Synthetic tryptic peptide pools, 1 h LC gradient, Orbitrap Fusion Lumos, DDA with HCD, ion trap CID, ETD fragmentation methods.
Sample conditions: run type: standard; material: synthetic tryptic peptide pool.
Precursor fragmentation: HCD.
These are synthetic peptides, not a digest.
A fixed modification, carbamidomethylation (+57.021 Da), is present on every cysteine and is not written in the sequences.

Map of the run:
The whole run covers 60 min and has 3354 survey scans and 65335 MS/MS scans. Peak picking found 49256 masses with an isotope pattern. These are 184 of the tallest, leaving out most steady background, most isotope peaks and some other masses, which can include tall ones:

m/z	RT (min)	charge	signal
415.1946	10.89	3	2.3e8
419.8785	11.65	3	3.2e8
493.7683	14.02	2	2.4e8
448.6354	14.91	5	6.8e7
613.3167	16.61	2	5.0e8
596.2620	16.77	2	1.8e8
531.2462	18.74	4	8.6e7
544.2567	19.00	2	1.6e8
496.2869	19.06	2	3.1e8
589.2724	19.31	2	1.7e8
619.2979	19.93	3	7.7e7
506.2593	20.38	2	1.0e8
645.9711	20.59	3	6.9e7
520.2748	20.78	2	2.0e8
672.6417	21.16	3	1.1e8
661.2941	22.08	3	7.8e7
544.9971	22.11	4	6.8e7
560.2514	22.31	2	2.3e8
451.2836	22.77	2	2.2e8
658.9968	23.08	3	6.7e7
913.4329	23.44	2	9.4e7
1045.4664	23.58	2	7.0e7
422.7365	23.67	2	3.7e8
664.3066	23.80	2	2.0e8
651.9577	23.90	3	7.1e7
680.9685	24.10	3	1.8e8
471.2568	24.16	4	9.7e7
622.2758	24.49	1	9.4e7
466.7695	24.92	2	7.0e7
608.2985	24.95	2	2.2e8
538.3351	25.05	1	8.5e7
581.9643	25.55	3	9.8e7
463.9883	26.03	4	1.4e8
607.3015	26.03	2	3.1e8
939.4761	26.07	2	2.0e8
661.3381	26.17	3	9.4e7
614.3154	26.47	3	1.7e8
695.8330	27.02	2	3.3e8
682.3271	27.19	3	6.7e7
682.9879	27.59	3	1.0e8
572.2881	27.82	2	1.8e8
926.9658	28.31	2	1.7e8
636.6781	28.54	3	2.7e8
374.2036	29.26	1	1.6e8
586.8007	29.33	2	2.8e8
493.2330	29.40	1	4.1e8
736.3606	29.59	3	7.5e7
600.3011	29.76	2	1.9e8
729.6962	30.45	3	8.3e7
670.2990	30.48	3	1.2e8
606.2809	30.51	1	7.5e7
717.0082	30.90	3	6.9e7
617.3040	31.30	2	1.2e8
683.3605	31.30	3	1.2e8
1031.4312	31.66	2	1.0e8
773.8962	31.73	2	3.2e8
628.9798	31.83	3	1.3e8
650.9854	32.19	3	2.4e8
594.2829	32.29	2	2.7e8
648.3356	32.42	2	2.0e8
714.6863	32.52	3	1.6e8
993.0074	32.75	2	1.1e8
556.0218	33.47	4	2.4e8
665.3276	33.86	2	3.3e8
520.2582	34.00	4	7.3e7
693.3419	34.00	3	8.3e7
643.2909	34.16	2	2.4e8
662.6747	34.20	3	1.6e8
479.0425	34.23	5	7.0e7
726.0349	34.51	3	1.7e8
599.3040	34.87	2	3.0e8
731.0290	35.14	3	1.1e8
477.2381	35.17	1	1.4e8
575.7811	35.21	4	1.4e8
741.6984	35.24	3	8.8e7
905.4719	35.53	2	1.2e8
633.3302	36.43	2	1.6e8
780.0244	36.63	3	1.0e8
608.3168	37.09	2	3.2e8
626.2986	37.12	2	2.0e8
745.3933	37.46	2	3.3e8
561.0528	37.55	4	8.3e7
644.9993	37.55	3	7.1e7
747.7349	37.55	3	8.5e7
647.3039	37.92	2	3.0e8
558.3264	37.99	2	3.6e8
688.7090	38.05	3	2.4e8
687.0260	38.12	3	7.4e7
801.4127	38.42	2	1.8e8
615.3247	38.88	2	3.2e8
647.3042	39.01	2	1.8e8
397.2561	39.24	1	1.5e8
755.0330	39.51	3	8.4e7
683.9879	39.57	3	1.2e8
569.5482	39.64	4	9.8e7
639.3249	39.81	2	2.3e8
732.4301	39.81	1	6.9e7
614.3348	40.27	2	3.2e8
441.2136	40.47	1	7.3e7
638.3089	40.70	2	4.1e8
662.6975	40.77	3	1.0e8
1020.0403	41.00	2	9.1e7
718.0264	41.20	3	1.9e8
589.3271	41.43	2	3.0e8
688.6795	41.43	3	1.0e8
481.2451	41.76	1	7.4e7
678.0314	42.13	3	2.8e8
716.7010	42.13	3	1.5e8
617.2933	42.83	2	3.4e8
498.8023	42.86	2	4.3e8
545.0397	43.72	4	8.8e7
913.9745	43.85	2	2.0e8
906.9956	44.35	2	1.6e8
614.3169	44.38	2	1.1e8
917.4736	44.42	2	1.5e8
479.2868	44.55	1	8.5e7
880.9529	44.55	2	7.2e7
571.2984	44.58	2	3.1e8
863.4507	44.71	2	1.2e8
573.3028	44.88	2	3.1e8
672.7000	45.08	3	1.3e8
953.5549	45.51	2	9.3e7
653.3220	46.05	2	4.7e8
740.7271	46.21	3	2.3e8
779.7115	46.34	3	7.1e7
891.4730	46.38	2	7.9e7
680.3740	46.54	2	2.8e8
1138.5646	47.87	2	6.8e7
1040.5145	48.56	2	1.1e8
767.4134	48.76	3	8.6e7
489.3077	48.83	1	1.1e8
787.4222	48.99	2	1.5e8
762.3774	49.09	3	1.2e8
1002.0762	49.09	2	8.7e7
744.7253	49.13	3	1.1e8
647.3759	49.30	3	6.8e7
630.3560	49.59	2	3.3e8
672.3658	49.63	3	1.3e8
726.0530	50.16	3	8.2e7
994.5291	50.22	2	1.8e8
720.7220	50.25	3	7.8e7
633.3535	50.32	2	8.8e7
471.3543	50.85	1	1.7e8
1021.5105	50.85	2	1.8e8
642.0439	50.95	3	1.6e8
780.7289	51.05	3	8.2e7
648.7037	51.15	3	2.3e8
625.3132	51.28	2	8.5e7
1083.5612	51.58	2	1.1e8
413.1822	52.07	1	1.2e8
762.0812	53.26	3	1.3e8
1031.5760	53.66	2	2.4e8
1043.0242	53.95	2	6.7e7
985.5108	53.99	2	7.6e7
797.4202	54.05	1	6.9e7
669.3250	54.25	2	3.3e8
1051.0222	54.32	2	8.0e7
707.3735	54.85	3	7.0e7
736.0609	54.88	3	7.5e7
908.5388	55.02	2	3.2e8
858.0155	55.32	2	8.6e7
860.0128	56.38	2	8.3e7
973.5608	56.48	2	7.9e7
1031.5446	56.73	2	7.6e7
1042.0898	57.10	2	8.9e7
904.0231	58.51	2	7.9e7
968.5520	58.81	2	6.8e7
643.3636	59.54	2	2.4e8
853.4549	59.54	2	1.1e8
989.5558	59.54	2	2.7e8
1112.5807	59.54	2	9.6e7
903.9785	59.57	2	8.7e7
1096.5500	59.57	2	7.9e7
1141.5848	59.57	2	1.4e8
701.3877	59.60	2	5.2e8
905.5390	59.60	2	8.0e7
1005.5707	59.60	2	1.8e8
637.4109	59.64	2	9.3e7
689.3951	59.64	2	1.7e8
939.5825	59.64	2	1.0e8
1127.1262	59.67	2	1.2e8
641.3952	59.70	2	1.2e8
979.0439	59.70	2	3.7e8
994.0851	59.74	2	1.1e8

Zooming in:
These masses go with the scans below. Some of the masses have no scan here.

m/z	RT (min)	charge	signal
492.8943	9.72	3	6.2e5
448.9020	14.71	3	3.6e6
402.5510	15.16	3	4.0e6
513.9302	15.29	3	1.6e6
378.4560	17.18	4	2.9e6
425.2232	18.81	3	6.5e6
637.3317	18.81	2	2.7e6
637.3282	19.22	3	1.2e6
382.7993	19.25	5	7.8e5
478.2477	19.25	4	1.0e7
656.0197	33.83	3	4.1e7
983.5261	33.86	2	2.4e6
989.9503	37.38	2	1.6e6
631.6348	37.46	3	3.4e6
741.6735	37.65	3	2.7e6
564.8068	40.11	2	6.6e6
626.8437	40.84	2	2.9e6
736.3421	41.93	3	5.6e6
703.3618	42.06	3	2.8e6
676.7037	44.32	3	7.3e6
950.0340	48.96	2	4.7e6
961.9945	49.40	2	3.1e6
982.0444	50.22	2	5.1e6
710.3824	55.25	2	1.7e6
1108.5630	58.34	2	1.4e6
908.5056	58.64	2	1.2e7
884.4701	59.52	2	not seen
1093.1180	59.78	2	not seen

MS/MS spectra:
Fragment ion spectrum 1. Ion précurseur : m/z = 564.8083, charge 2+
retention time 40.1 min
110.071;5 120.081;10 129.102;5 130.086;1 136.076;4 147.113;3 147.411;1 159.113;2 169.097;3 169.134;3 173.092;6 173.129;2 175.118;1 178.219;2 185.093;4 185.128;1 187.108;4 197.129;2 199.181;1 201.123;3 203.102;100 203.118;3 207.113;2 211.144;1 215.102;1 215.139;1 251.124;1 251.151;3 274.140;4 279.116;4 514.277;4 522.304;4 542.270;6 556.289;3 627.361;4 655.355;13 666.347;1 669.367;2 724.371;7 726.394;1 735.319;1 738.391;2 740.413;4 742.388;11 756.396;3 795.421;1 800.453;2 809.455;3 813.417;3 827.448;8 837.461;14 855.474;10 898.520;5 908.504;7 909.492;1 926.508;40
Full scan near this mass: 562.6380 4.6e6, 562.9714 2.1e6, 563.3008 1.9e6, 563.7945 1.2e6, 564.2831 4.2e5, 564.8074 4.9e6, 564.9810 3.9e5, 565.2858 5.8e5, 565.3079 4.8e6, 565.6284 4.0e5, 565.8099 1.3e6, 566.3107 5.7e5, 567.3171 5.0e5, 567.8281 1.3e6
Fragment assignments: y2+ +PS at 203.102 | y3+ +A at 274.140 | b2+ +VS at 187.108 | b5+ +FAH at 542.270 | b6+ +L at 655.355 | b7+ +S at 742.388 | b8+ +L at 855.474 | b9+ +A at 926.508 | y2-H2O+ at 185.093 | b2-H2O+ at 169.097 | b8-H2O+ at 837.461 | b9-H2O+ at 908.504 | a2+ at 159.113 | a5+ at 514.277 | a6+ at 627.361 | a9+ at 898.520 | p-NH3++ at 556.289 | int. LS-CO at 173.129 | int. LA at 185.128 | int. LS at 201.123 | int. HL at 251.151 | imm H at 110.071 | imm F at 120.081 | b9-H2O+ isotope at 909.492
Suggested sequence: VSFAHLSLAPS
Confidence: 99%

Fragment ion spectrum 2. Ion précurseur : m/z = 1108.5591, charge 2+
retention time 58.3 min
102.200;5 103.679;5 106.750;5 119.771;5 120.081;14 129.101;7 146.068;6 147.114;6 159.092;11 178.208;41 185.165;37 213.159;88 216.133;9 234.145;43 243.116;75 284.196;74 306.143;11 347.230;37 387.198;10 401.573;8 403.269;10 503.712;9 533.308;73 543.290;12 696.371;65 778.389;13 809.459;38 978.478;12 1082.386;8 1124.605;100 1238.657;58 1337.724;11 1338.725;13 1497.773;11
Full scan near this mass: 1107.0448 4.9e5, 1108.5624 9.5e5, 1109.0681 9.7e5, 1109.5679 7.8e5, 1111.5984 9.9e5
Fragment assignments: y1+ +K at 147.114 | y2+ +S at 234.145 | y3+ +L at 347.230 | y4+ +W at 533.308 | y5+ +Y at 696.371 | y6+ +L at 809.459 | y9+ +PFA at 1124.605 | y10+ +N at 1238.657 | y11+ +V at 1337.724 | y12+ +C at 1497.773 | b2+ +VL at 213.159 | b3+ +A at 284.196 | b9+ at 978.478 | y1-H2O+ at 129.101 | y2-H2O+ at 216.133 | a2+ at 185.165 | int. AFS at 306.143 | int. WLS at 387.198 | int. PFALYW at 778.389 | imm F at 120.081 | imm W at 159.092 | y11+ isotope at 1338.725
Suggested sequence: VLAFSNSCVNPFALYWLSK
Confidence: 90%

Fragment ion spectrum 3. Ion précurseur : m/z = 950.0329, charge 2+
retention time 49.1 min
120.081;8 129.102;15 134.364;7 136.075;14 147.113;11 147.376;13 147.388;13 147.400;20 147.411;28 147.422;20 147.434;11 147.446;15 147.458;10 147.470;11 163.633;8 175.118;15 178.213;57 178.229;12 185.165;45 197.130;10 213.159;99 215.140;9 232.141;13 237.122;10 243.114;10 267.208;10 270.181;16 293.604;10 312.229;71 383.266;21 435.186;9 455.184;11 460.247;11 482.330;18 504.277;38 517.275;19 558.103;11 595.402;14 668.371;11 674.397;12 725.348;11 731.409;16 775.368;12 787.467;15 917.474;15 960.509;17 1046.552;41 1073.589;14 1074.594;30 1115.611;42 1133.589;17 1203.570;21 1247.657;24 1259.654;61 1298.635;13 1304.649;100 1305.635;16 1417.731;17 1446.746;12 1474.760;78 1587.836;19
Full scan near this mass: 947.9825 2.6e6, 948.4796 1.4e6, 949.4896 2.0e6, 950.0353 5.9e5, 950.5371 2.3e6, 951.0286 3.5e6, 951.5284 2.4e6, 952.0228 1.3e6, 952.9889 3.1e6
Fragment assignments: y1+ +R at 175.118 | y4+ +ELS at 504.277 | y6+ +AV at 674.397 | y7+ +I at 787.467 | y10+ +GSD at 1046.552 | y11+ +S at 1133.589 | y13+ +GN at 1304.649 | y14+ +L at 1417.731 | y15+ +G at 1474.760 | y16+ +I at 1587.836 | b2+ +VL at 213.159 | b3+ +V at 312.229 | b5+ +IG at 482.330 | a2+ at 185.165 | int. VIG at 270.181 | int. LVIG at 383.266 | y13+ isotope at 1305.635
Suggested sequence: VLVIGLGNSGSDIAVELSR
Confidence: 99%

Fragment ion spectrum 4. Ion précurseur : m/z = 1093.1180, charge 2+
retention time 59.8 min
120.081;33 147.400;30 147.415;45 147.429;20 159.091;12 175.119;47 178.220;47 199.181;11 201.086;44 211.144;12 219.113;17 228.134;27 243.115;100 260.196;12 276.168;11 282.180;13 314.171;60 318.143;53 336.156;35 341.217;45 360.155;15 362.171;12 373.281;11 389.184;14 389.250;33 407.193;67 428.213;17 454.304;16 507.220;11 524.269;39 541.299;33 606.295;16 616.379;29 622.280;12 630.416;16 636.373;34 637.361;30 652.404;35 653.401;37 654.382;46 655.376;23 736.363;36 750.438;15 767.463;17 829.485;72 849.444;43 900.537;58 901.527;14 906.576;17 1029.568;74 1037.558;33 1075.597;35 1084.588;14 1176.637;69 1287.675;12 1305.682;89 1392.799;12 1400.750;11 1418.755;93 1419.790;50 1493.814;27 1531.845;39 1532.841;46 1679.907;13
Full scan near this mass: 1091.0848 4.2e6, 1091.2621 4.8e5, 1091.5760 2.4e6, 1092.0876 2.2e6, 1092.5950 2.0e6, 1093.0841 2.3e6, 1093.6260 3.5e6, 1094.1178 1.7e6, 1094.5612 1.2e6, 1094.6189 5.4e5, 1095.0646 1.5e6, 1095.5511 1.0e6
Fragment assignments: y1+ +R at 175.119 | y2+ +T at 276.168 | y3+ +L at 389.250 | y5+ +NI at 616.379 | y7+ +NV at 829.485 | y8+ +A at 900.537 | y9+ +E at 1029.568 | y10+ +F at 1176.637 | y11+ +E at 1305.682 | y12+ +L at 1418.755 | y13+ +L at 1531.845 | b2+ +EA at 201.086 | b3+ +I at 314.171 | b5+ +IN at 541.299 | b6+ +L at 654.382 | b7+ +L at 767.463 | y11-H2O+ at 1287.675 | y12-H2O+ at 1400.750 | b5-NH3+ at 524.269 | b6-H2O+ at 636.373 | b6-NH3+ at 637.361 | b7-NH3+ at 750.438 | p-NH3++ at 1084.588 | int. IN at 228.134 | int. IIN at 341.217 | int. IINL at 454.304 | imm F at 120.081 | b6+ isotope at 655.376 | y8+ isotope at 901.527 | y13+ isotope at 1532.841
Suggested sequence: EAIINLLLEFEANVNILTR
Confidence: 99%

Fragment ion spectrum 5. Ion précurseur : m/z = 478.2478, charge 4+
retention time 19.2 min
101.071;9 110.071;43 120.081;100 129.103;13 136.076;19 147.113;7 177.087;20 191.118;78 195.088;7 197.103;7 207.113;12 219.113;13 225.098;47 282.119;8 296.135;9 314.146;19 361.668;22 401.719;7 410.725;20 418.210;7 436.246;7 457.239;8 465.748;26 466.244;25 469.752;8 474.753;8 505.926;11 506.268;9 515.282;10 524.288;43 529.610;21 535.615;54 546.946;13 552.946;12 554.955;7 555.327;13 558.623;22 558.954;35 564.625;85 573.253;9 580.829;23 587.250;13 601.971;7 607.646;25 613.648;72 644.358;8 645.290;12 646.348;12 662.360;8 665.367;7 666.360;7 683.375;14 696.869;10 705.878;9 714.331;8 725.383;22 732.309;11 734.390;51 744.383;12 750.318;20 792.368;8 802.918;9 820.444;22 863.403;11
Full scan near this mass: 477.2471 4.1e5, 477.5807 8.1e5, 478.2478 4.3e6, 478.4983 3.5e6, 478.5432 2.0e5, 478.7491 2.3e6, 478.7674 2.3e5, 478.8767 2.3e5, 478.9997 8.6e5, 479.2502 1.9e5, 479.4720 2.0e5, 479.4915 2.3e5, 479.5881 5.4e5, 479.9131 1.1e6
Fragment assignments: y2+ +TG at 177.087 | y3+ +H at 314.146 | y5+ +KI at 555.327 | y6+ +Q at 683.375 | y7+ +H at 820.444 | y7++ at 410.725 | y8++ +Q at 474.753 | y9++ +V at 524.288 | y10++ +L at 580.829 | y11++ +Y at 662.360 | y12++ +S at 705.878 | y13++ +G at 734.390 | y14++ +H at 802.918 | y14+++ at 535.615 | y15+++ +S at 564.625 | y16+++ +F at 613.648 | b2+ +AF at 219.113 | b6+ at 587.250 | b7+ +Y at 750.318 | b8+ +L at 863.403 | y3-H2O+ at 296.135 | y6-H2O+ at 665.367 | y6-NH3+ at 666.360 | y7-H2O++ at 401.719 | y8-H2O++ at 465.748 | y8-NH3++ at 466.244 | y9-H2O++ at 515.282 | y12-H2O++ at 696.869 | y13-H2O++ at 725.383 | b7-H2O+ at 732.309 | a2+ at 191.118 | int. HG at 195.088 | int. SH-CO at 197.103 | int. SH at 225.098 | int. SHG at 282.119 | imm Q at 101.071 | imm H at 110.071 | imm F at 120.081 | imm Y at 136.076
Suggested sequence: AFSHGSYLVQHQKIHTG
Confidence: 99%

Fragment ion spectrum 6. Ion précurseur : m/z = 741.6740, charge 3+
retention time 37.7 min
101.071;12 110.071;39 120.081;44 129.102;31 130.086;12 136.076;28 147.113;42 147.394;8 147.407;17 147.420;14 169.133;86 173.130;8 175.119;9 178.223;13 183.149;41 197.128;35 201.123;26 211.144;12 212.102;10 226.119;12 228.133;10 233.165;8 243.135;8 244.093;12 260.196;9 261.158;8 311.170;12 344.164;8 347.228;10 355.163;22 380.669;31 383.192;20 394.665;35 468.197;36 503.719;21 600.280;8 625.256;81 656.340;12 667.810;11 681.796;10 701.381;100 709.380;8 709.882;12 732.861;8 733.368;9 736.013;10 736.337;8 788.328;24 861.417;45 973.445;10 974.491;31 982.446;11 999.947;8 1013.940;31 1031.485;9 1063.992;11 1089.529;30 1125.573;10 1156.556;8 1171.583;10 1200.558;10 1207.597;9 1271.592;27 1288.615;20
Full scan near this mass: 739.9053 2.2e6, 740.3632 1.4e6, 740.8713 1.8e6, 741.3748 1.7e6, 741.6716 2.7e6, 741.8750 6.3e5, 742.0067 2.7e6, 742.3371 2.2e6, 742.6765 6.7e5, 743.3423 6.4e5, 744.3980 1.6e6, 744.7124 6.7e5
Fragment assignments: y1+ +K at 147.113 | y2+ +L at 260.196 | y3+ +S at 347.228 | y6+ +PEQ at 701.381 | y7+ +C at 861.417 | y8+ +L at 974.491 | y9+ +D at 1089.529 | y11+ +AQ at 1288.615 | y16++ at 1013.940 | b2+ +PV at 197.128 | b3+ +M(ox) at 344.164 | b6+ +CFH at 788.328 | b6++ at 394.665 | b7++ +F at 468.197 | b8++ +A at 503.719 | b10++ +QD at 625.256 | b11++ +L at 681.796 | y1-H2O+ at 129.102 | y1-NH3+ at 130.086 | y10-NH3+ at 1200.558 | y10-H2O++ at 600.280 | y11-NH3+ at 1271.592 | a2+ at 169.133 | int. SL-CO at 173.130 | int. SL at 201.123 | int. QD at 244.093 | int. PEQ at 355.163 | imm Q at 101.071 | imm H at 110.071 | imm F at 120.081
Suggested sequence: PVM(ox)CFHFAQDLCPEQSLK
Confidence: 99%

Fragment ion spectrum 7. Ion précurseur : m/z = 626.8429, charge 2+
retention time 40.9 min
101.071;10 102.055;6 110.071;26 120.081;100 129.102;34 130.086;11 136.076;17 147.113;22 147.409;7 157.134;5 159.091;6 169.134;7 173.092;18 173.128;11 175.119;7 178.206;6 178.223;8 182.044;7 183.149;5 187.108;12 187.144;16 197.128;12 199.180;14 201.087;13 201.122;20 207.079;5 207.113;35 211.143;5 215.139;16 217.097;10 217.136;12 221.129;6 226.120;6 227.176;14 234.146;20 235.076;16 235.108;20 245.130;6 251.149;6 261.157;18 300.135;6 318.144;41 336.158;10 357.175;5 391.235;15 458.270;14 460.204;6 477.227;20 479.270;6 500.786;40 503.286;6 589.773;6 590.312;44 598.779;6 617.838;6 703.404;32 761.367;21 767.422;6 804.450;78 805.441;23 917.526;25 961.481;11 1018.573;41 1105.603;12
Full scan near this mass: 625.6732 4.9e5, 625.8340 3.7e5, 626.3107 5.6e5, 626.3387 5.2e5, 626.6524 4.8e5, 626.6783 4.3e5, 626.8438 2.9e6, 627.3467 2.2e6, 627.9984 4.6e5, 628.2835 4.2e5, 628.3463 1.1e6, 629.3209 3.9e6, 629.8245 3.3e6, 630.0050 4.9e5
Fragment assignments: y1+ +K at 147.113 | y2+ +S at 234.146 | y4+ +QD at 477.227 | y5+ +L at 590.312 | y6+ +L at 703.404 | y7+ +T at 804.450 | y8+ +L at 917.526 | y9+ +T at 1018.573 | y10+ +S at 1105.603 | b2+ +FS at 235.108 | b3+ +T at 336.158 | y1-H2O+ at 129.102 | y1-NH3+ at 130.086 | y4-NH3+ at 460.204 | y9-H2O++ at 500.786 | b2-H2O+ at 217.097 | b3-H2O+ at 318.144 | a2+ at 207.113 | p-H2O++ at 617.838 | int. TL-CO at 187.144 | int. TL-H2O at 197.128 | int. LL-CO at 199.180 | int. TL at 215.139 | int. LL at 227.176 | int. LQD at 357.175 | imm Q at 101.071 | imm F at 120.081 | y7+ isotope at 805.441
Suggested sequence: FSTLTLLQDSK
Confidence: 99%

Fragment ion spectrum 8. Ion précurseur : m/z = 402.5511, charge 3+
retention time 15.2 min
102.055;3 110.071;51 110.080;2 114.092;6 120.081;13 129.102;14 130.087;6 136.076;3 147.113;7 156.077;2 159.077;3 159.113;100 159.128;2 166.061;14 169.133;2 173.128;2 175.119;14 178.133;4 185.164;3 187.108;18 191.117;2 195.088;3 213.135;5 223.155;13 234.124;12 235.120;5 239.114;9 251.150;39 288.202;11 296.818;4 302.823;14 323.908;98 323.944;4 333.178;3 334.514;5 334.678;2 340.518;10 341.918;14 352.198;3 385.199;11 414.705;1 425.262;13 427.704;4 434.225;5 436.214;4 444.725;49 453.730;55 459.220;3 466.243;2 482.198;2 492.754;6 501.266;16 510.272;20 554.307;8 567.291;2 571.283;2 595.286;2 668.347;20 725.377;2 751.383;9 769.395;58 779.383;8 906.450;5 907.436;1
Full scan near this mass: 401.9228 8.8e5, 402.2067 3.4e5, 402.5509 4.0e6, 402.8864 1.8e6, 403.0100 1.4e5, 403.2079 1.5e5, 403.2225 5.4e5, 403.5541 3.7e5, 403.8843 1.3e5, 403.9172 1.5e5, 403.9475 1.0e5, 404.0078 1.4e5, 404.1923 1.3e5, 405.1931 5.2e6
Fragment assignments: y1+ +R at 175.119 | y2+ +L at 288.202 | y3+ +H at 425.262 | y3++ at 213.135 | y4+ +E at 554.307 | y5+ +N at 668.347 | y5++ at 334.678 | y6+ +T at 769.395 | y6++ at 385.199 | y7+ +H at 906.450 | y7++ at 453.730 | y7+++ at 302.823 | y8++ +L at 510.272 | y8+++ at 340.518 | b2+ +SV at 187.108 | y6-H2O+ at 751.383 | y7-H2O++ at 444.725 | y8-H2O++ at 501.266 | a2+ at 159.113 | int. LH-CO at 223.155 | int. HT at 239.114 | int. LH at 251.150 | int. LHT at 352.198 | int. LHTN at 466.243 | int. HTNE at 482.198 | imm E at 102.055 | imm H at 110.071
Suggested sequence: SVLHTNEHLR
Confidence: 99%

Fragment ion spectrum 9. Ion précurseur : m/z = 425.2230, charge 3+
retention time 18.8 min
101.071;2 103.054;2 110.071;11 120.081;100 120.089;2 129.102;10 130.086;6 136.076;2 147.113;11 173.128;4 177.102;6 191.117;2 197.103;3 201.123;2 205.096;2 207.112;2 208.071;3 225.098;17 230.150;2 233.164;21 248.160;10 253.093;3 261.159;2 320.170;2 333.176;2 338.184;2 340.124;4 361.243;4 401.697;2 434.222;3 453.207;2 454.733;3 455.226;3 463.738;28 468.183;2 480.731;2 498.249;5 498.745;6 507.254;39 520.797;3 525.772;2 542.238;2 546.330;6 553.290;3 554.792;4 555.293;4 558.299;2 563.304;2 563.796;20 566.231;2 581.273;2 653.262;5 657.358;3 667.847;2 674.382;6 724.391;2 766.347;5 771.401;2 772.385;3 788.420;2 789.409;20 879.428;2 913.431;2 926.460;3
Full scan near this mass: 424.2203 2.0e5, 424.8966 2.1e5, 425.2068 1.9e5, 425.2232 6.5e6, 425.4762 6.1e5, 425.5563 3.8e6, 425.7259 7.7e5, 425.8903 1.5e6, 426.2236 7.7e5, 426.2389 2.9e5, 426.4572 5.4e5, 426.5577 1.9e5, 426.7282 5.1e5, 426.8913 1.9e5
Fragment assignments: y1+ +K at 147.113 | y2+ +T at 248.160 | y3+ +L at 361.243 | y5+ +GQ at 546.330 | y6+ +Q at 674.382 | y7+ +D at 789.409 | y8+ +H at 926.460 | y8++ at 463.738 | y9++ +S at 507.254 | y10++ +L at 563.796 | b2+ +FL at 261.159 | y1-H2O+ at 129.102 | y1-NH3+ at 130.086 | y2-H2O+ at 230.150 | y6-NH3+ at 657.358 | y7-H2O+ at 771.401 | y7-NH3+ at 772.385 | y8-H2O++ at 454.733 | y8-NH3++ at 455.226 | y9-H2O++ at 498.249 | y9-NH3++ at 498.745 | y10-H2O++ at 554.792 | a2+ at 233.164 | int. LS-CO at 173.128 | int. SH-CO at 197.103 | int. LS at 201.123 | int. SH at 225.098 | int. HD at 253.093 | int. LSH-H2O at 320.170 | int. LSH at 338.184 | int. SHD at 340.124 | int. LSHD at 453.207 | int. SHDQ at 468.183 | imm Q at 101.071 | imm H at 110.071 | imm F at 120.081 | y10-H2O++ isotope at 555.293
Suggested sequence: FLSHDQGQLTK
Confidence: 99%

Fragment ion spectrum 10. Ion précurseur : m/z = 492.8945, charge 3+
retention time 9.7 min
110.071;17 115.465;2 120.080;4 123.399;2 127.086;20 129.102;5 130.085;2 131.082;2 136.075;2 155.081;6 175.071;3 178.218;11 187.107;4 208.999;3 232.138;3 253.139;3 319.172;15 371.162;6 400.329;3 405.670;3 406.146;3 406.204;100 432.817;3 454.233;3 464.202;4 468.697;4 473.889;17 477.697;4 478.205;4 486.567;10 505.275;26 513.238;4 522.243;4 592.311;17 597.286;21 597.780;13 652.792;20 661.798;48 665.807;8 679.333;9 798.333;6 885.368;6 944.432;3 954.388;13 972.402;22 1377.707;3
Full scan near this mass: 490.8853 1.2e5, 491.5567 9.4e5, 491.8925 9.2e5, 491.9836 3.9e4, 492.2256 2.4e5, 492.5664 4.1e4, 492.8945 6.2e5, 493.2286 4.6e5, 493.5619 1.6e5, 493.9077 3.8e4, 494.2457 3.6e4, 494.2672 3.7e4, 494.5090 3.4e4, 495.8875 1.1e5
Fragment assignments: y2+ +GR at 232.138 | y3+ +S at 319.172 | y4+ +S at 406.204 | y5+ +V at 505.275 | y5++ at 253.139 | y6+ +S at 592.311 | y7+ +S at 679.333 | y12++ at 597.286 | y13++ +E at 661.798 | y14+++ +P at 473.889 | b2+ +GP at 155.081 | b8+ at 798.333 | b9+ +S at 885.368 | b10+ +S at 972.402 | y13-H2O++ at 652.792 | b10-H2O+ at 954.388 | b10-H2O++ at 477.697 | a2+ at 127.086 | int. SS at 175.071 | int. SV at 187.107 | b10-H2O++ isotope at 478.205 | y12++ isotope at 597.780
Suggested sequence: GPEARDGDSSVSSGR
Confidence: 99%

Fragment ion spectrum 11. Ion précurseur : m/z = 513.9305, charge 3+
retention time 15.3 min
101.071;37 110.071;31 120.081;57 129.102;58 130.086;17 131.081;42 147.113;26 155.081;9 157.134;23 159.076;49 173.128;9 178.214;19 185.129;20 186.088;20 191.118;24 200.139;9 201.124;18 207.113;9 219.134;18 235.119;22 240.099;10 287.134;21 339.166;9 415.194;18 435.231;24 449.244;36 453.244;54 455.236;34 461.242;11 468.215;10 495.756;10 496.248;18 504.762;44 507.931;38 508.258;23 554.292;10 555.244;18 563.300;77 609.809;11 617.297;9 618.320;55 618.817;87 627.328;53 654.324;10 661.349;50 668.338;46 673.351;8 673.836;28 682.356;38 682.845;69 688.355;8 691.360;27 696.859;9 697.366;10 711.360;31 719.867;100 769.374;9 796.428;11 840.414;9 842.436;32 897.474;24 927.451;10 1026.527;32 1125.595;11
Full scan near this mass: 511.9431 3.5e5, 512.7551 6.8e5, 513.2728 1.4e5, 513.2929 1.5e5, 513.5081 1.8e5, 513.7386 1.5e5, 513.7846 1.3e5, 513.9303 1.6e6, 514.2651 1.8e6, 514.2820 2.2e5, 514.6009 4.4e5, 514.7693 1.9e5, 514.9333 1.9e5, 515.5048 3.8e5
Fragment assignments: y2+ +SL at 219.134 | y4+ +PH at 453.244 | y6+ +SQ at 668.338 | y7+ +K at 796.428 | y8+ +T at 897.474 | y8++ at 449.244 | y9+ +E at 1026.527 | y10+ +V at 1125.595 | y10++ at 563.300 | y11++ +Q at 627.328 | y12++ +Q at 691.360 | y12+++ at 461.242 | y13++ +G at 719.867 | b2+ +TG at 159.076 | b3+ +Q at 287.134 | b4+ +Q at 415.194 | y2-H2O+ at 201.124 | y4-H2O+ at 435.231 | y9-H2O++ at 504.762 | y10-H2O++ at 554.292 | y11-H2O++ at 618.320 | y11-NH3++ at 618.817 | y12-H2O++ at 682.356 | y12-NH3++ at 682.845 | y13-NH3++ at 711.360 | b5-H2O+ at 496.248 | a2+ at 131.081 | p-H2O+++ at 507.931 | p-NH3+++ at 508.258 | int. GQ at 186.088 | int. PH at 235.119 | imm Q at 101.071 | imm H at 110.071
Suggested sequence: TGQQVETKSQPHSL
Confidence: 99%

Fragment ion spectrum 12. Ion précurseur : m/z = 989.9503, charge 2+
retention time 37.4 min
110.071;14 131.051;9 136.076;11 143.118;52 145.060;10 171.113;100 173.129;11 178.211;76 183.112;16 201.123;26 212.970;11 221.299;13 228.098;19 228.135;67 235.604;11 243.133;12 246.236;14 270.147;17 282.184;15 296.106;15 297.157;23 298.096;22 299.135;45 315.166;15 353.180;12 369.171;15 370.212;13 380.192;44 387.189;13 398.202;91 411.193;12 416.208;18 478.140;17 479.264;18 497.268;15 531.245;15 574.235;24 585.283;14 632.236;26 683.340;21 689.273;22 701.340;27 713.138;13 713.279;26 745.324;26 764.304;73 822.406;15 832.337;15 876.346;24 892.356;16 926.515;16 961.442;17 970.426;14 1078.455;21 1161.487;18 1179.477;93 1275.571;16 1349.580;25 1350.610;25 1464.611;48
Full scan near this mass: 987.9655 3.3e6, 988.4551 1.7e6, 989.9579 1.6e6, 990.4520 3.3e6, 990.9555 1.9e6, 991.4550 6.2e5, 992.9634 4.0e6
Fragment assignments: y6+ at 764.304 | y7+ +Q at 892.356 | y8+ +W at 1078.455 | y9+ +T at 1179.477 | y11+ +AV at 1349.580 | y12+ +D at 1464.611 | b2+ +VA at 171.113 | b3+ +G at 228.135 | b4+ +S at 315.166 | b5+ +T at 416.208 | b8+ +VDA at 701.340 | y9-H2O+ at 1161.487 | b4-H2O+ at 297.157 | b5-H2O+ at 398.202 | b6-H2O+ at 497.268 | b8-H2O+ at 683.340 | a2+ at 143.118 | int. GS at 145.060 | int. TV-CO at 173.129 | int. TV-H2O at 183.112 | int. TV at 201.123 | int. HC at 298.096 | int. TVDA at 387.189 | int. HCYI at 574.235 | imm H at 110.071 | imm Y at 136.076
Suggested sequence: VAGSTVDAVTWQHCYIDG
Confidence: 99%

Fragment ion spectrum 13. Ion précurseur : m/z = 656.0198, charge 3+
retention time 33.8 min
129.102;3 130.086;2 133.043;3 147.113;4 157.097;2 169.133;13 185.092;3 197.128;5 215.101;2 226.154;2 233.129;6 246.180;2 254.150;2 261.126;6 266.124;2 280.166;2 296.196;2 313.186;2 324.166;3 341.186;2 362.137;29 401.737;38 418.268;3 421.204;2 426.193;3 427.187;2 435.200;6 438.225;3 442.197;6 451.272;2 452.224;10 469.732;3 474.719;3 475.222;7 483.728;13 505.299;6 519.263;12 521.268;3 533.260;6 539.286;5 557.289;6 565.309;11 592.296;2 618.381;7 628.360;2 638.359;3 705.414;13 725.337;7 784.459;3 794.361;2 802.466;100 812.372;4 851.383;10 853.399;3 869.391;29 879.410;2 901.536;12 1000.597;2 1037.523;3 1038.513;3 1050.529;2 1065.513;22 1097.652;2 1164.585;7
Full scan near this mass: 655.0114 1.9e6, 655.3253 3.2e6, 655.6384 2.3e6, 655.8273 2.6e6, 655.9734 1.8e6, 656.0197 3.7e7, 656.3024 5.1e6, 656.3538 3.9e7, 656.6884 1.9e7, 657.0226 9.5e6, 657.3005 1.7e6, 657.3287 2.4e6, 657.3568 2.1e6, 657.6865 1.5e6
Fragment assignments: y1+ +K at 147.113 | y2+ +V at 246.180 | y4+ +TA at 418.268 | y5+ +S at 505.299 | y6+ +L at 618.381 | y7+ +S at 705.414 | y8+ +P at 802.466 | y8++ at 401.737 | y9+ +V at 901.536 | y9++ at 451.272 | y10+ +V at 1000.597 | y11+ +P at 1097.652 | b3+ +SVH at 324.166 | b4+ +Q at 452.224 | b5+ +I at 565.309 | b6+ +C at 725.337 | b7+ +S at 812.372 | b8+ +G at 869.391 | b8++ at 435.200 | b9++ +P at 483.728 | b10+ +V at 1065.513 | b10++ at 533.260 | b11+ +V at 1164.585 | y1-H2O+ at 129.102 | y1-NH3+ at 130.086 | y8-H2O+ at 784.459 | b7-H2O+ at 794.361 | b8-H2O+ at 851.383 | b8-H2O++ at 426.193 | b9-H2O++ at 474.719 | a10+ at 1037.523 | int. PS-CO at 157.097 | int. PV-CO at 169.133 | int. PS at 185.092 | int. PV at 197.128 | int. GPV at 254.150 | int. HQ at 266.124 | int. PVV at 296.196 | int. SGPV at 341.186 | int. PSLSTA at 557.289 | imm C(cam) at 133.043 | a10+ isotope at 1038.513
Suggested sequence: SVHQICSGPVVPSLSTAVK
Confidence: 99%

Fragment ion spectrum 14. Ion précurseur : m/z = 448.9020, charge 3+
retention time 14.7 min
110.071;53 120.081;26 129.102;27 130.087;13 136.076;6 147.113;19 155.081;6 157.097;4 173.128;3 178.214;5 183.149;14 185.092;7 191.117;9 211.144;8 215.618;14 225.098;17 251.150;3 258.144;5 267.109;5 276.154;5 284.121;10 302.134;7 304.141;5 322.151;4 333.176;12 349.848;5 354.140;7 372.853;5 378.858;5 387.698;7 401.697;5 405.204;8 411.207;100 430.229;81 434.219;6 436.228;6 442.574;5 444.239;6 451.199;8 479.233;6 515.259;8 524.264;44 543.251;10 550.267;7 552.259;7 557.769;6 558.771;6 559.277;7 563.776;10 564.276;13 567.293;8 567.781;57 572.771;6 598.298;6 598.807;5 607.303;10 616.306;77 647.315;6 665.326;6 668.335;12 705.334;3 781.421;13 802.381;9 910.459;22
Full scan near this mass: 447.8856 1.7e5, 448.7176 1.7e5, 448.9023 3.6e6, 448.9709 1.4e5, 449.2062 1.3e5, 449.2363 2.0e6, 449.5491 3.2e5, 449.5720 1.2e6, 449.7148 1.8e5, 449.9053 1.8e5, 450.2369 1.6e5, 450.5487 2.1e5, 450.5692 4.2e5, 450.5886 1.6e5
Fragment assignments: y1+ +K at 147.113 | y2+ +E at 276.154 | y3+ +G at 333.176 | y4+ +P at 430.229 | y4++ at 215.618 | y5+ +H at 567.293 | y6+ +T at 668.335 | y7+ +L at 781.421 | y8+ +E at 910.459 | y9++ +H at 524.264 | y9+++ at 349.848 | y10++ +S at 567.781 | y10+++ at 378.858 | y11++ +P at 616.306 | y11+++ at 411.207 | b2+ +LP at 211.144 | b5+ +SHE at 564.276 | y1-H2O+ at 129.102 | y1-NH3+ at 130.087 | y2-H2O+ at 258.144 | y5-NH3+ at 550.267 | y9-H2O++ at 515.259 | y10-H2O++ at 558.771 | y11-H2O++ at 607.303 | a2+ at 183.149 | int. PG at 155.081 | int. PS-CO at 157.097 | int. PS at 185.092 | int. SH at 225.098 | int. HE at 267.109 | int. PGE at 284.121 | int. PSH-H2O at 304.141 | int. PSH at 322.151 | int. SHE at 354.140 | int. PSHE at 451.199 | int. PSHELT at 665.326 | imm H at 110.071 | y10-H2O++ isotope at 559.277
Suggested sequence: LPSHELTHPGEK
Confidence: 99%

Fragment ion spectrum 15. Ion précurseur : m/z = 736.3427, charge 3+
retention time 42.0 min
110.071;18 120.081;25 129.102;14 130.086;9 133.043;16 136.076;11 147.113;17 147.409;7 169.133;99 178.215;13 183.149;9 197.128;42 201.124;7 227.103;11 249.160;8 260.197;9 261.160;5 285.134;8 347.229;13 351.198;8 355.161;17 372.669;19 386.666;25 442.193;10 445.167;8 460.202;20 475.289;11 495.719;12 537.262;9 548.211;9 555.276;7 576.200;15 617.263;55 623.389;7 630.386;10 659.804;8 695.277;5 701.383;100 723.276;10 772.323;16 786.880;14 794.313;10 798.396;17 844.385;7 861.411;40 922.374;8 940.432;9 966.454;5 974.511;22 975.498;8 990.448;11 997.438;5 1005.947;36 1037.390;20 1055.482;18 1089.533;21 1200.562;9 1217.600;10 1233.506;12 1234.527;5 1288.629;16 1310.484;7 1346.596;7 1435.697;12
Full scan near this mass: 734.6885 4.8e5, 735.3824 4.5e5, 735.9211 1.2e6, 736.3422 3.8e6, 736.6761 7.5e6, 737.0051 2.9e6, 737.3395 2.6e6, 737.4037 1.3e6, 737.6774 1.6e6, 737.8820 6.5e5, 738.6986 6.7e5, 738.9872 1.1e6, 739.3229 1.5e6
Compared with scan 6, this peptide measures about 15.99 Da lighter. Recurring here: that scan's y1+, y2+, y3+, y6+, y7+, y8+, y9+ and y11+. Shifted by that mass, divided by the ion's charge: that scan's b6+ to 772.323, b6++ to 386.666, b7++ to 460.202, b8++ to 495.719, b10++ to 617.263.
Fragment assignments: y1+ +K at 147.113 | y2+ +L at 260.197 | y3+ +S at 347.229 | y4+ +Q at 475.289 | y6+ +PE at 701.383 | y6++ at 351.198 | y7+ +C at 861.411 | y8+ +L at 974.511 | y9+ +D at 1089.533 | y10+ +Q at 1217.600 | y11+ +A at 1288.629 | y12+ +F at 1435.697 | y13++ +H at 786.880 | y15++ +CF at 940.432 | y16++ +M at 1005.947 | y17++ +V at 1055.482 | b2+ +PV at 197.128 | b6+ at 772.323 | b6++ at 386.666 | b7++ +F at 460.202 | b8+ +A at 990.448 | b8++ at 495.719 | b10+ +QD at 1233.506 | b10++ at 617.263 | b11+ +L at 1346.596 | y1-H2O+ at 129.102 | y1-NH3+ at 130.086 | y7-NH3+ at 844.385 | y10-NH3+ at 1200.562 | y16-NH3++ at 997.438 | b15-NH3++ at 922.374 | a2+ at 169.133 | int. SL at 201.124 | int. PE at 227.103 | int. FH at 285.134 | int. PEQ at 355.161 | int. PEQS at 442.193 | int. CFH at 445.167 | int. PEQSL at 555.276 | int. MCFH at 576.200 | imm H at 110.071 | imm F at 120.081 | imm C(cam) at 133.043 | y8+ isotope at 975.498 | b10+ isotope at 1234.527
Suggested sequence: PVMCFHFAQDLCPEQSLK
Confidence: 99%

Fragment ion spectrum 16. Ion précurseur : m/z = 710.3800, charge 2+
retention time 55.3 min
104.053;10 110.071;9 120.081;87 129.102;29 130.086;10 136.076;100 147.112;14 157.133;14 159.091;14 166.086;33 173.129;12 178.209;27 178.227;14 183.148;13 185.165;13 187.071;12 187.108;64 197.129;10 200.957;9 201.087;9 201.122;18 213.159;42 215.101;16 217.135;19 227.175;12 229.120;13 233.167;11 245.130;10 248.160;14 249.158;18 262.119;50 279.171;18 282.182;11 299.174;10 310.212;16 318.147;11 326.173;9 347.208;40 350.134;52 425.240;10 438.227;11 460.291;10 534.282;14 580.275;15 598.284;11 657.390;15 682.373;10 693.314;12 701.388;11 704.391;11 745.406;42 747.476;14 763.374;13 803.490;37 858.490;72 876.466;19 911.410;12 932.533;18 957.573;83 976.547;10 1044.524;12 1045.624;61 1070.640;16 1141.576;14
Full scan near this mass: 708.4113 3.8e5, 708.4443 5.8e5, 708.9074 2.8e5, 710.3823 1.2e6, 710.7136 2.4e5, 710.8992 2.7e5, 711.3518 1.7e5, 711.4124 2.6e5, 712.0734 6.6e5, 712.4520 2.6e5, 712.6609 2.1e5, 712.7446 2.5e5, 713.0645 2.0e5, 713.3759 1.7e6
Fragment assignments: y1+ +F at 166.086 | y2+ +L at 279.171 | y8+ at 763.374 | y9+ +L at 876.466 | y11+ +PA at 1044.524 | b2+ +VL at 213.159 | b6+ at 657.390 | b12+ at 1141.576 | a2+ at 185.165 | p-H2O++ at 701.388 | int. PAL at 282.182 | imm F at 120.081 | imm Y at 136.076
Suggested sequence: VLYPALGPDGSALF
Confidence: 90%

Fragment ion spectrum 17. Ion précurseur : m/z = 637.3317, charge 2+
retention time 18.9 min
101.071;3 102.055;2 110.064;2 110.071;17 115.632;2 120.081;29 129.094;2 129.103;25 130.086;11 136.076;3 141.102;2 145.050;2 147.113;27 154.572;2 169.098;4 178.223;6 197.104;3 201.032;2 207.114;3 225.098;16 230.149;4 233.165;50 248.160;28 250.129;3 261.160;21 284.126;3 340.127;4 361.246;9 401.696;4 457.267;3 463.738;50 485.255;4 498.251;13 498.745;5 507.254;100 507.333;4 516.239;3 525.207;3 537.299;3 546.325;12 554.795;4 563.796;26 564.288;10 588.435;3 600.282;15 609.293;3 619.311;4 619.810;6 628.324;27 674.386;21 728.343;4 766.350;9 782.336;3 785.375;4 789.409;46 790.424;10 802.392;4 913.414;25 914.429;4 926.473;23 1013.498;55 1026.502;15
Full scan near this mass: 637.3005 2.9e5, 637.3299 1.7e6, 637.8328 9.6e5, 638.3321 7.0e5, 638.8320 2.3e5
The same neutral mass as scan 9, in a different charge state and at about the same time. Shared peaks include scan 9's y3+, y5+, y6+, y7+, y8+, y8++, y9++ and y10++.
Fragment assignments: y1+ +K at 147.113 | y2+ +T at 248.160 | y3+ +L at 361.246 | y5+ +GQ at 546.325 | y6+ +Q at 674.386 | y7+ +D at 789.409 | y8+ +H at 926.473 | y8++ at 463.738 | y9+ +S at 1013.498 | y9++ at 507.254 | y10++ +L at 563.796 | b2+ +FL at 261.160 | b4+ +SH at 485.255 | b5+ +D at 600.282 | b6+ +Q at 728.343 | b8+ +GQ at 913.414 | b9+ +L at 1026.502 | b10++ +T at 564.288 | y1-H2O+ at 129.103 | y1-NH3+ at 130.086 | y2-H2O+ at 230.149 | y9-H2O++ at 498.251 | y9-NH3++ at 498.745 | y10-H2O++ at 554.795 | a2+ at 233.165 | p-H2O++ at 628.324 | int. SH-CO at 197.104 | int. SH at 225.098 | int. SHD at 340.127 | imm Q at 101.071 | imm H at 110.071 | imm F at 120.081 | y7+ isotope at 790.424 | b8+ isotope at 914.429
Suggested sequence: FLSHDQGQLTK
Confidence: 99%

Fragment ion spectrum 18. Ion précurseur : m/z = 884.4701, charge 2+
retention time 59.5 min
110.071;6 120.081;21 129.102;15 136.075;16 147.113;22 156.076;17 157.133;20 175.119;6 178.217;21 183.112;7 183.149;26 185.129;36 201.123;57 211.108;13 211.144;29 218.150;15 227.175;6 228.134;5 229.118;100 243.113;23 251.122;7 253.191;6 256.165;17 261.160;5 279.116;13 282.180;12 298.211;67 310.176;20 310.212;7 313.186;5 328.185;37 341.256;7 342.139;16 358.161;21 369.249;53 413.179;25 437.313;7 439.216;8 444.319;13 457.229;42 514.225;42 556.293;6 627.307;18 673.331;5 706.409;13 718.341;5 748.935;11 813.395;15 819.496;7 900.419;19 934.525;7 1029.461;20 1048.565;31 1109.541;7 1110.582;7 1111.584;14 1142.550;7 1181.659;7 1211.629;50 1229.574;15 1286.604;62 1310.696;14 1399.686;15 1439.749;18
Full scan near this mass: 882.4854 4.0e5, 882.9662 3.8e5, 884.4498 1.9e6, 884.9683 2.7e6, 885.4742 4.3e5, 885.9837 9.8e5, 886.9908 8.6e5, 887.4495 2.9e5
Fragment assignments: y1+ +H at 156.076 | y3+ +GE at 342.139 | y4+ +A at 413.179 | y5+ +T at 514.225 | y6+ +I at 627.307 | y7+ +W at 813.395 | y8+ +S at 900.419 | y9+ +E at 1029.461 | y10+ +L at 1142.550 | y11+ +S at 1229.574 | y12+ +G at 1286.604 | y13+ +L at 1399.686 | b2+ +AL at 185.129 | b3+ +L at 298.211 | b4+ +A at 369.249 | a2+ at 157.133 | a4+ at 341.256 | imm H at 110.071
Suggested sequence: ALLALGSLESWITAGEH
Confidence: 99%

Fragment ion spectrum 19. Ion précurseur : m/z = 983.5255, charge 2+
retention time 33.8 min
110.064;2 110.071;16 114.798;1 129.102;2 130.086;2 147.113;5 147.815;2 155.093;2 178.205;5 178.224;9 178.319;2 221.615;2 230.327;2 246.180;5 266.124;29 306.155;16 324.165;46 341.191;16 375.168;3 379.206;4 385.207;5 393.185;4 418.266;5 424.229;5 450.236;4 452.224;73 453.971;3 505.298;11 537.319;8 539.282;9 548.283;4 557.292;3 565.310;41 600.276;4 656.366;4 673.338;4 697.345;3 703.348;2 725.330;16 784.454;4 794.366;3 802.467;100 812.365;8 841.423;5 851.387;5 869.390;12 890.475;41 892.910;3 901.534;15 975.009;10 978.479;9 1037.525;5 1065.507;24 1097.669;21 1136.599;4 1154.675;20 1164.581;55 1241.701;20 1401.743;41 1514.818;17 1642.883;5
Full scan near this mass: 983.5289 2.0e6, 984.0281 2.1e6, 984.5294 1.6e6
The same neutral mass as scan 13, in a different charge state and at about the same time. Shared peaks include that scan's b11+, y1+, y2+, y4+, y5+, y8+, y9+ and y11+.
Fragment assignments: y1+ +K at 147.113 | y2+ +V at 246.180 | y4+ +TA at 418.266 | y5+ +S at 505.298 | y8+ +PSL at 802.467 | y9+ +V at 901.534 | y11+ +PV at 1097.669 | y12+ +G at 1154.675 | y13+ +S at 1241.701 | y14+ +C at 1401.743 | y15+ +I at 1514.818 | y16+ +Q at 1642.883 | y17++ +H at 890.475 | b3+ +SVH at 324.165 | b4+ +Q at 452.224 | b5+ +I at 565.310 | b6+ +C at 725.330 | b7+ +S at 812.365 | b8+ +G at 869.390 | b10+ +PV at 1065.507 | b11+ +V at 1164.581 | y1-H2O+ at 129.102 | y1-NH3+ at 130.086 | y8-H2O+ at 784.454 | b3-H2O+ at 306.155 | b5-NH3+ at 548.283 | b7-H2O+ at 794.366 | b8-H2O+ at 851.387 | a4+ at 424.229 | a5+ at 537.319 | a6+ at 697.345 | a10+ at 1037.525 | a11+ at 1136.599 | p-NH3++ at 975.009 | int. HQ at 266.124 | int. HQI at 379.206 | int. PSLS at 385.207 | int. PSLSTA at 557.292 | imm H at 110.071
Suggested sequence: SVHQICSGPVVPSLSTAVK
Confidence: 99%

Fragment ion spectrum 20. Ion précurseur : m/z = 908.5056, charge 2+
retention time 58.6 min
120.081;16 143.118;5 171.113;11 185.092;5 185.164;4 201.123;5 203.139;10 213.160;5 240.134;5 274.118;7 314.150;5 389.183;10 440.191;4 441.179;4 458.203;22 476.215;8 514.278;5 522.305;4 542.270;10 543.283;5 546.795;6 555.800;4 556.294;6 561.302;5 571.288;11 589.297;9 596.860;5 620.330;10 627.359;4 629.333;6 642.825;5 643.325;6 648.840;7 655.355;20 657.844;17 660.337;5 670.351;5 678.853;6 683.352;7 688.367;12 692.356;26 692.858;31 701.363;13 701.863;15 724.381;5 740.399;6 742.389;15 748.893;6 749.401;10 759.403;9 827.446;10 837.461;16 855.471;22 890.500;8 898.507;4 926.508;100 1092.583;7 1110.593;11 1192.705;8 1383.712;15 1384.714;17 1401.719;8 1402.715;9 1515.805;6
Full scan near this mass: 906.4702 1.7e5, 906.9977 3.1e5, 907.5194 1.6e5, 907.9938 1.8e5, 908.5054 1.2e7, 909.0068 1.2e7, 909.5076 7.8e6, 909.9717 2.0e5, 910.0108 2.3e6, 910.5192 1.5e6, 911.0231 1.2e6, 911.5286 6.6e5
Against scan 1, this peptide measures about 687.39 Da heavier. Recurring here: that scan's b5+, b6+, b7+, b8+ and b9+. Moved by the same mass: that scan's y2+ to 890.500 (y9+ here).
Fragment assignments: y2+ +AL at 203.139 | y9+ at 890.500 | b5+ at 542.270 | b6+ +L at 655.355 | b7+ +S at 742.389 | b8+ +L at 855.471 | b9+ +A at 926.508 | b11+ +PS at 1110.593 | b11++ at 555.800 | b12++ +F at 629.333 | b13++ +G at 657.844 | b14+ +S at 1401.719 | b14++ at 701.363 | b7-H2O+ at 724.381 | b8-H2O+ at 837.461 | b11-H2O+ at 1092.583 | b11-H2O++ at 546.795 | b12-H2O++ at 620.330 | b13-H2O++ at 648.840 | b14-H2O+ at 1383.712 | b14-H2O++ at 692.356 | b15-H2O++ at 748.893 | a5+ at 514.278 | a6+ at 627.359 | a9+ at 898.507 | int. VA-CO at 143.118 | int. VA at 171.113 | int. PS at 185.092 | int. LV-CO at 185.164 | int. LS at 201.123 | int. LV at 213.160 | int. PSFG at 389.183 | int. PSFGS at 476.215 | int. PSFGSL at 589.297 | imm F at 120.081 | b5+ isotope at 543.283 | b14-H2O++ isotope at 692.858 | b14++ isotope at 701.863 | b15-H2O++ isotope at 749.401 | b14-H2O+ isotope at 1384.714 | b14+ isotope at 1402.715
Suggested sequence: VSFAHLSLAPSFGSLVAL
Confidence: 99%

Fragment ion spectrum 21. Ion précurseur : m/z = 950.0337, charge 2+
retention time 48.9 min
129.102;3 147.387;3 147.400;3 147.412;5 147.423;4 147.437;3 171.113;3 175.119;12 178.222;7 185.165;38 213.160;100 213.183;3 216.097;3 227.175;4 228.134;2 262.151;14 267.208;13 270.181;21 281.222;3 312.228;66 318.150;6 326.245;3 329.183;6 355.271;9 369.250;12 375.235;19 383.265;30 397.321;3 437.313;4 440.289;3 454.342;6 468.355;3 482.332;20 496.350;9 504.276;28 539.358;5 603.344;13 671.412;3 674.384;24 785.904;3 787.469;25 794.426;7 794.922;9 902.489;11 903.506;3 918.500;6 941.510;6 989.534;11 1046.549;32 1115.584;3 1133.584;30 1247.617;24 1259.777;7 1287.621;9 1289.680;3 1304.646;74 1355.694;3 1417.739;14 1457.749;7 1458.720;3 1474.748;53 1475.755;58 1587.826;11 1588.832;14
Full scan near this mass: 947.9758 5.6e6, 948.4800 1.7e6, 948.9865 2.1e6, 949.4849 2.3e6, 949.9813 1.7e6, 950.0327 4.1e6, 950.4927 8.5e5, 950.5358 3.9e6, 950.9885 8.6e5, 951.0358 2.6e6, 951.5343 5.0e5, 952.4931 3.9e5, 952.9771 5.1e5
The same precursor as scan 3 and at about the same time. Recurring here: scan 3's y6+, y7+, y10+, y11+, y13+, y14+, y15+ and y16+.
Fragment assignments: y1+ +R at 175.119 | y2+ +S at 262.151 | y3+ +L at 375.235 | y4+ +E at 504.276 | y5+ +V at 603.344 | y6+ +A at 674.384 | y7+ +I at 787.469 | y8+ +D at 902.489 | y9+ +S at 989.534 | y10+ +G at 1046.549 | y11+ +S at 1133.584 | y12+ +N at 1247.617 | y13+ +G at 1304.646 | y14+ +L at 1417.739 | y15+ +G at 1474.748 | y16+ +I at 1587.826 | y16++ at 794.426 | b2+ +VL at 213.160 | b3+ +V at 312.228 | b5+ +IG at 482.332 | y11-H2O+ at 1115.584 | y13-NH3+ at 1287.621 | y16-NH3++ at 785.904 | a2+ at 185.165 | a5+ at 454.342 | p-NH3++ at 941.510 | int. IG at 171.113 | int. GLG at 228.134 | int. VIG at 270.181 | int. LVI at 326.245 | int. LVIG at 383.265 | y16++ isotope at 794.922 | y8+ isotope at 903.506 | y15+ isotope at 1475.755 | y16+ isotope at 1588.832
Suggested sequence: VLVIGLGNSGSDIAVELSR
Confidence: 99%

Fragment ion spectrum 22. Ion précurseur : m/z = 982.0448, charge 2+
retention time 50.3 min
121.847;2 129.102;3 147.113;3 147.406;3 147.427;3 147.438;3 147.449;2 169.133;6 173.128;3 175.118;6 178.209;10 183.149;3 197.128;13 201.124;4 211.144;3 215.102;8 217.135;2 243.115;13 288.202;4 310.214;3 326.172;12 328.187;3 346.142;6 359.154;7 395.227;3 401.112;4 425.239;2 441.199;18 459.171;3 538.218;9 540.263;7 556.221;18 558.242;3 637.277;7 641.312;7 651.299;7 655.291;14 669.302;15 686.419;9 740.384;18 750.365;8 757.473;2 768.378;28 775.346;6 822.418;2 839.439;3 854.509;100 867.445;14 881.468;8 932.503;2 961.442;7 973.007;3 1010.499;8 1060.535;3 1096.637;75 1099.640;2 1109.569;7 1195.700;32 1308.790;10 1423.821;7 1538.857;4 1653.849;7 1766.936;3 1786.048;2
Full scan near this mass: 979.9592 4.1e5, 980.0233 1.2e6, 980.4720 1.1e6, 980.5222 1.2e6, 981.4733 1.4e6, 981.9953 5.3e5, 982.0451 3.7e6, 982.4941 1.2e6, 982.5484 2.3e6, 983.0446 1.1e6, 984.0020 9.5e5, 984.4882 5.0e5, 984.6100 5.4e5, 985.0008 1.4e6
Fragment assignments: y1+ +R at 175.118 | y2+ +L at 288.202 | y6+ at 686.419 | y8+ +PA at 854.509 | y10+ +LE at 1096.637 | y11+ +V at 1195.700 | y12+ +L at 1308.790 | y13+ +D at 1423.821 | b2+ +PL at 211.144 | b3+ +D at 326.172 | b4+ +D at 441.199 | b5+ +V at 540.263 | b6+ +D at 655.291 | b7+ +L at 768.378 | b8+ +V at 867.445 | b10+ +LE at 1109.569 | b6-H2O+ at 637.277 | b7-H2O+ at 750.365 | a2+ at 183.149 | a7+ at 740.384 | a8+ at 839.439 | int. SI-CO at 173.128 | int. SI at 201.124 | int. DV at 215.102 | int. VDL at 328.187
Suggested sequence: PLDDVDLVLEPAPTSILR
Confidence: 99%

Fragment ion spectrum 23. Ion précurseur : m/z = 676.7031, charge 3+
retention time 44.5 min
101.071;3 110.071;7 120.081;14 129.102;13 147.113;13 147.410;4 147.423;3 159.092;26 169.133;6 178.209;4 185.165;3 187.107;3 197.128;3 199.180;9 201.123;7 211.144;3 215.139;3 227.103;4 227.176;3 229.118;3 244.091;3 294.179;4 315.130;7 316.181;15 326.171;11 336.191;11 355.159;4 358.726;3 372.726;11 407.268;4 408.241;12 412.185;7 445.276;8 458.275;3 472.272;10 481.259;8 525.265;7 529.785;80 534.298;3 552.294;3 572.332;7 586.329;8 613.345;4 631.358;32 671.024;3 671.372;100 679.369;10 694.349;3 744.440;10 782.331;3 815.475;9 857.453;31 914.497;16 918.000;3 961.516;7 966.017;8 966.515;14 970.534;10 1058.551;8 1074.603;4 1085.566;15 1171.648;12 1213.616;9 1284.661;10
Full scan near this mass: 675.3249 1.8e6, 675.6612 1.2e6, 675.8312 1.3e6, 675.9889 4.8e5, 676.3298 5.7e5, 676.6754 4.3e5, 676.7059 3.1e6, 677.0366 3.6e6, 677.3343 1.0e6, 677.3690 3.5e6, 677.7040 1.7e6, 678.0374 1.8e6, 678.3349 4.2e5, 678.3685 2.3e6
Fragment assignments: no ion series assigned
Suggested sequence: no reliable match

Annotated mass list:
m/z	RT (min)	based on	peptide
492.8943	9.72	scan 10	GPEARDGDSSVSSGR
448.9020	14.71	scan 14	LPSHELTHPGEK
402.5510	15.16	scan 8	SVLHTNEHLR
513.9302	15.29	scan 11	TGQQVETKSQPHSL
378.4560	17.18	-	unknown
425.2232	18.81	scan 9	FLSHDQGQLTK
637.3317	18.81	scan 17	FLSHDQGQLTK
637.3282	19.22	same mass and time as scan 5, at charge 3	AFSHGSYLVQHQKIHTG
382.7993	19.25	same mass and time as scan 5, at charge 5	AFSHGSYLVQHQKIHTG
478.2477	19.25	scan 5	AFSHGSYLVQHQKIHTG
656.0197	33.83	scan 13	SVHQICSGPVVPSLSTAVK
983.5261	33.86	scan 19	SVHQICSGPVVPSLSTAVK
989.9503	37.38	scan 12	VAGSTVDAVTWQHCYIDG
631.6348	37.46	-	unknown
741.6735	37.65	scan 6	PVM(ox)CFHFAQDLCPEQSLK
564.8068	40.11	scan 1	VSFAHLSLAPS
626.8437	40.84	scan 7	FSTLTLLQDSK
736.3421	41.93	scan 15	PVMCFHFAQDLCPEQSLK
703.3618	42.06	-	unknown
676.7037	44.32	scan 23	unknown
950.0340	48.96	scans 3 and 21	VLVIGLGNSGSDIAVELSR
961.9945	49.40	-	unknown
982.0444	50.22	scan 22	PLDDVDLVLEPAPTSILR
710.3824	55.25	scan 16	VLYPALGPDGSALF
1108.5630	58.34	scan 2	VLAFSNSCVNPFALYWLSK
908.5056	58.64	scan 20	VSFAHLSLAPSFGSLVAL
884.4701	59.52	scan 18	ALLALGSLESWITAGEH
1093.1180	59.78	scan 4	EAIINLLLEFEANVNILTR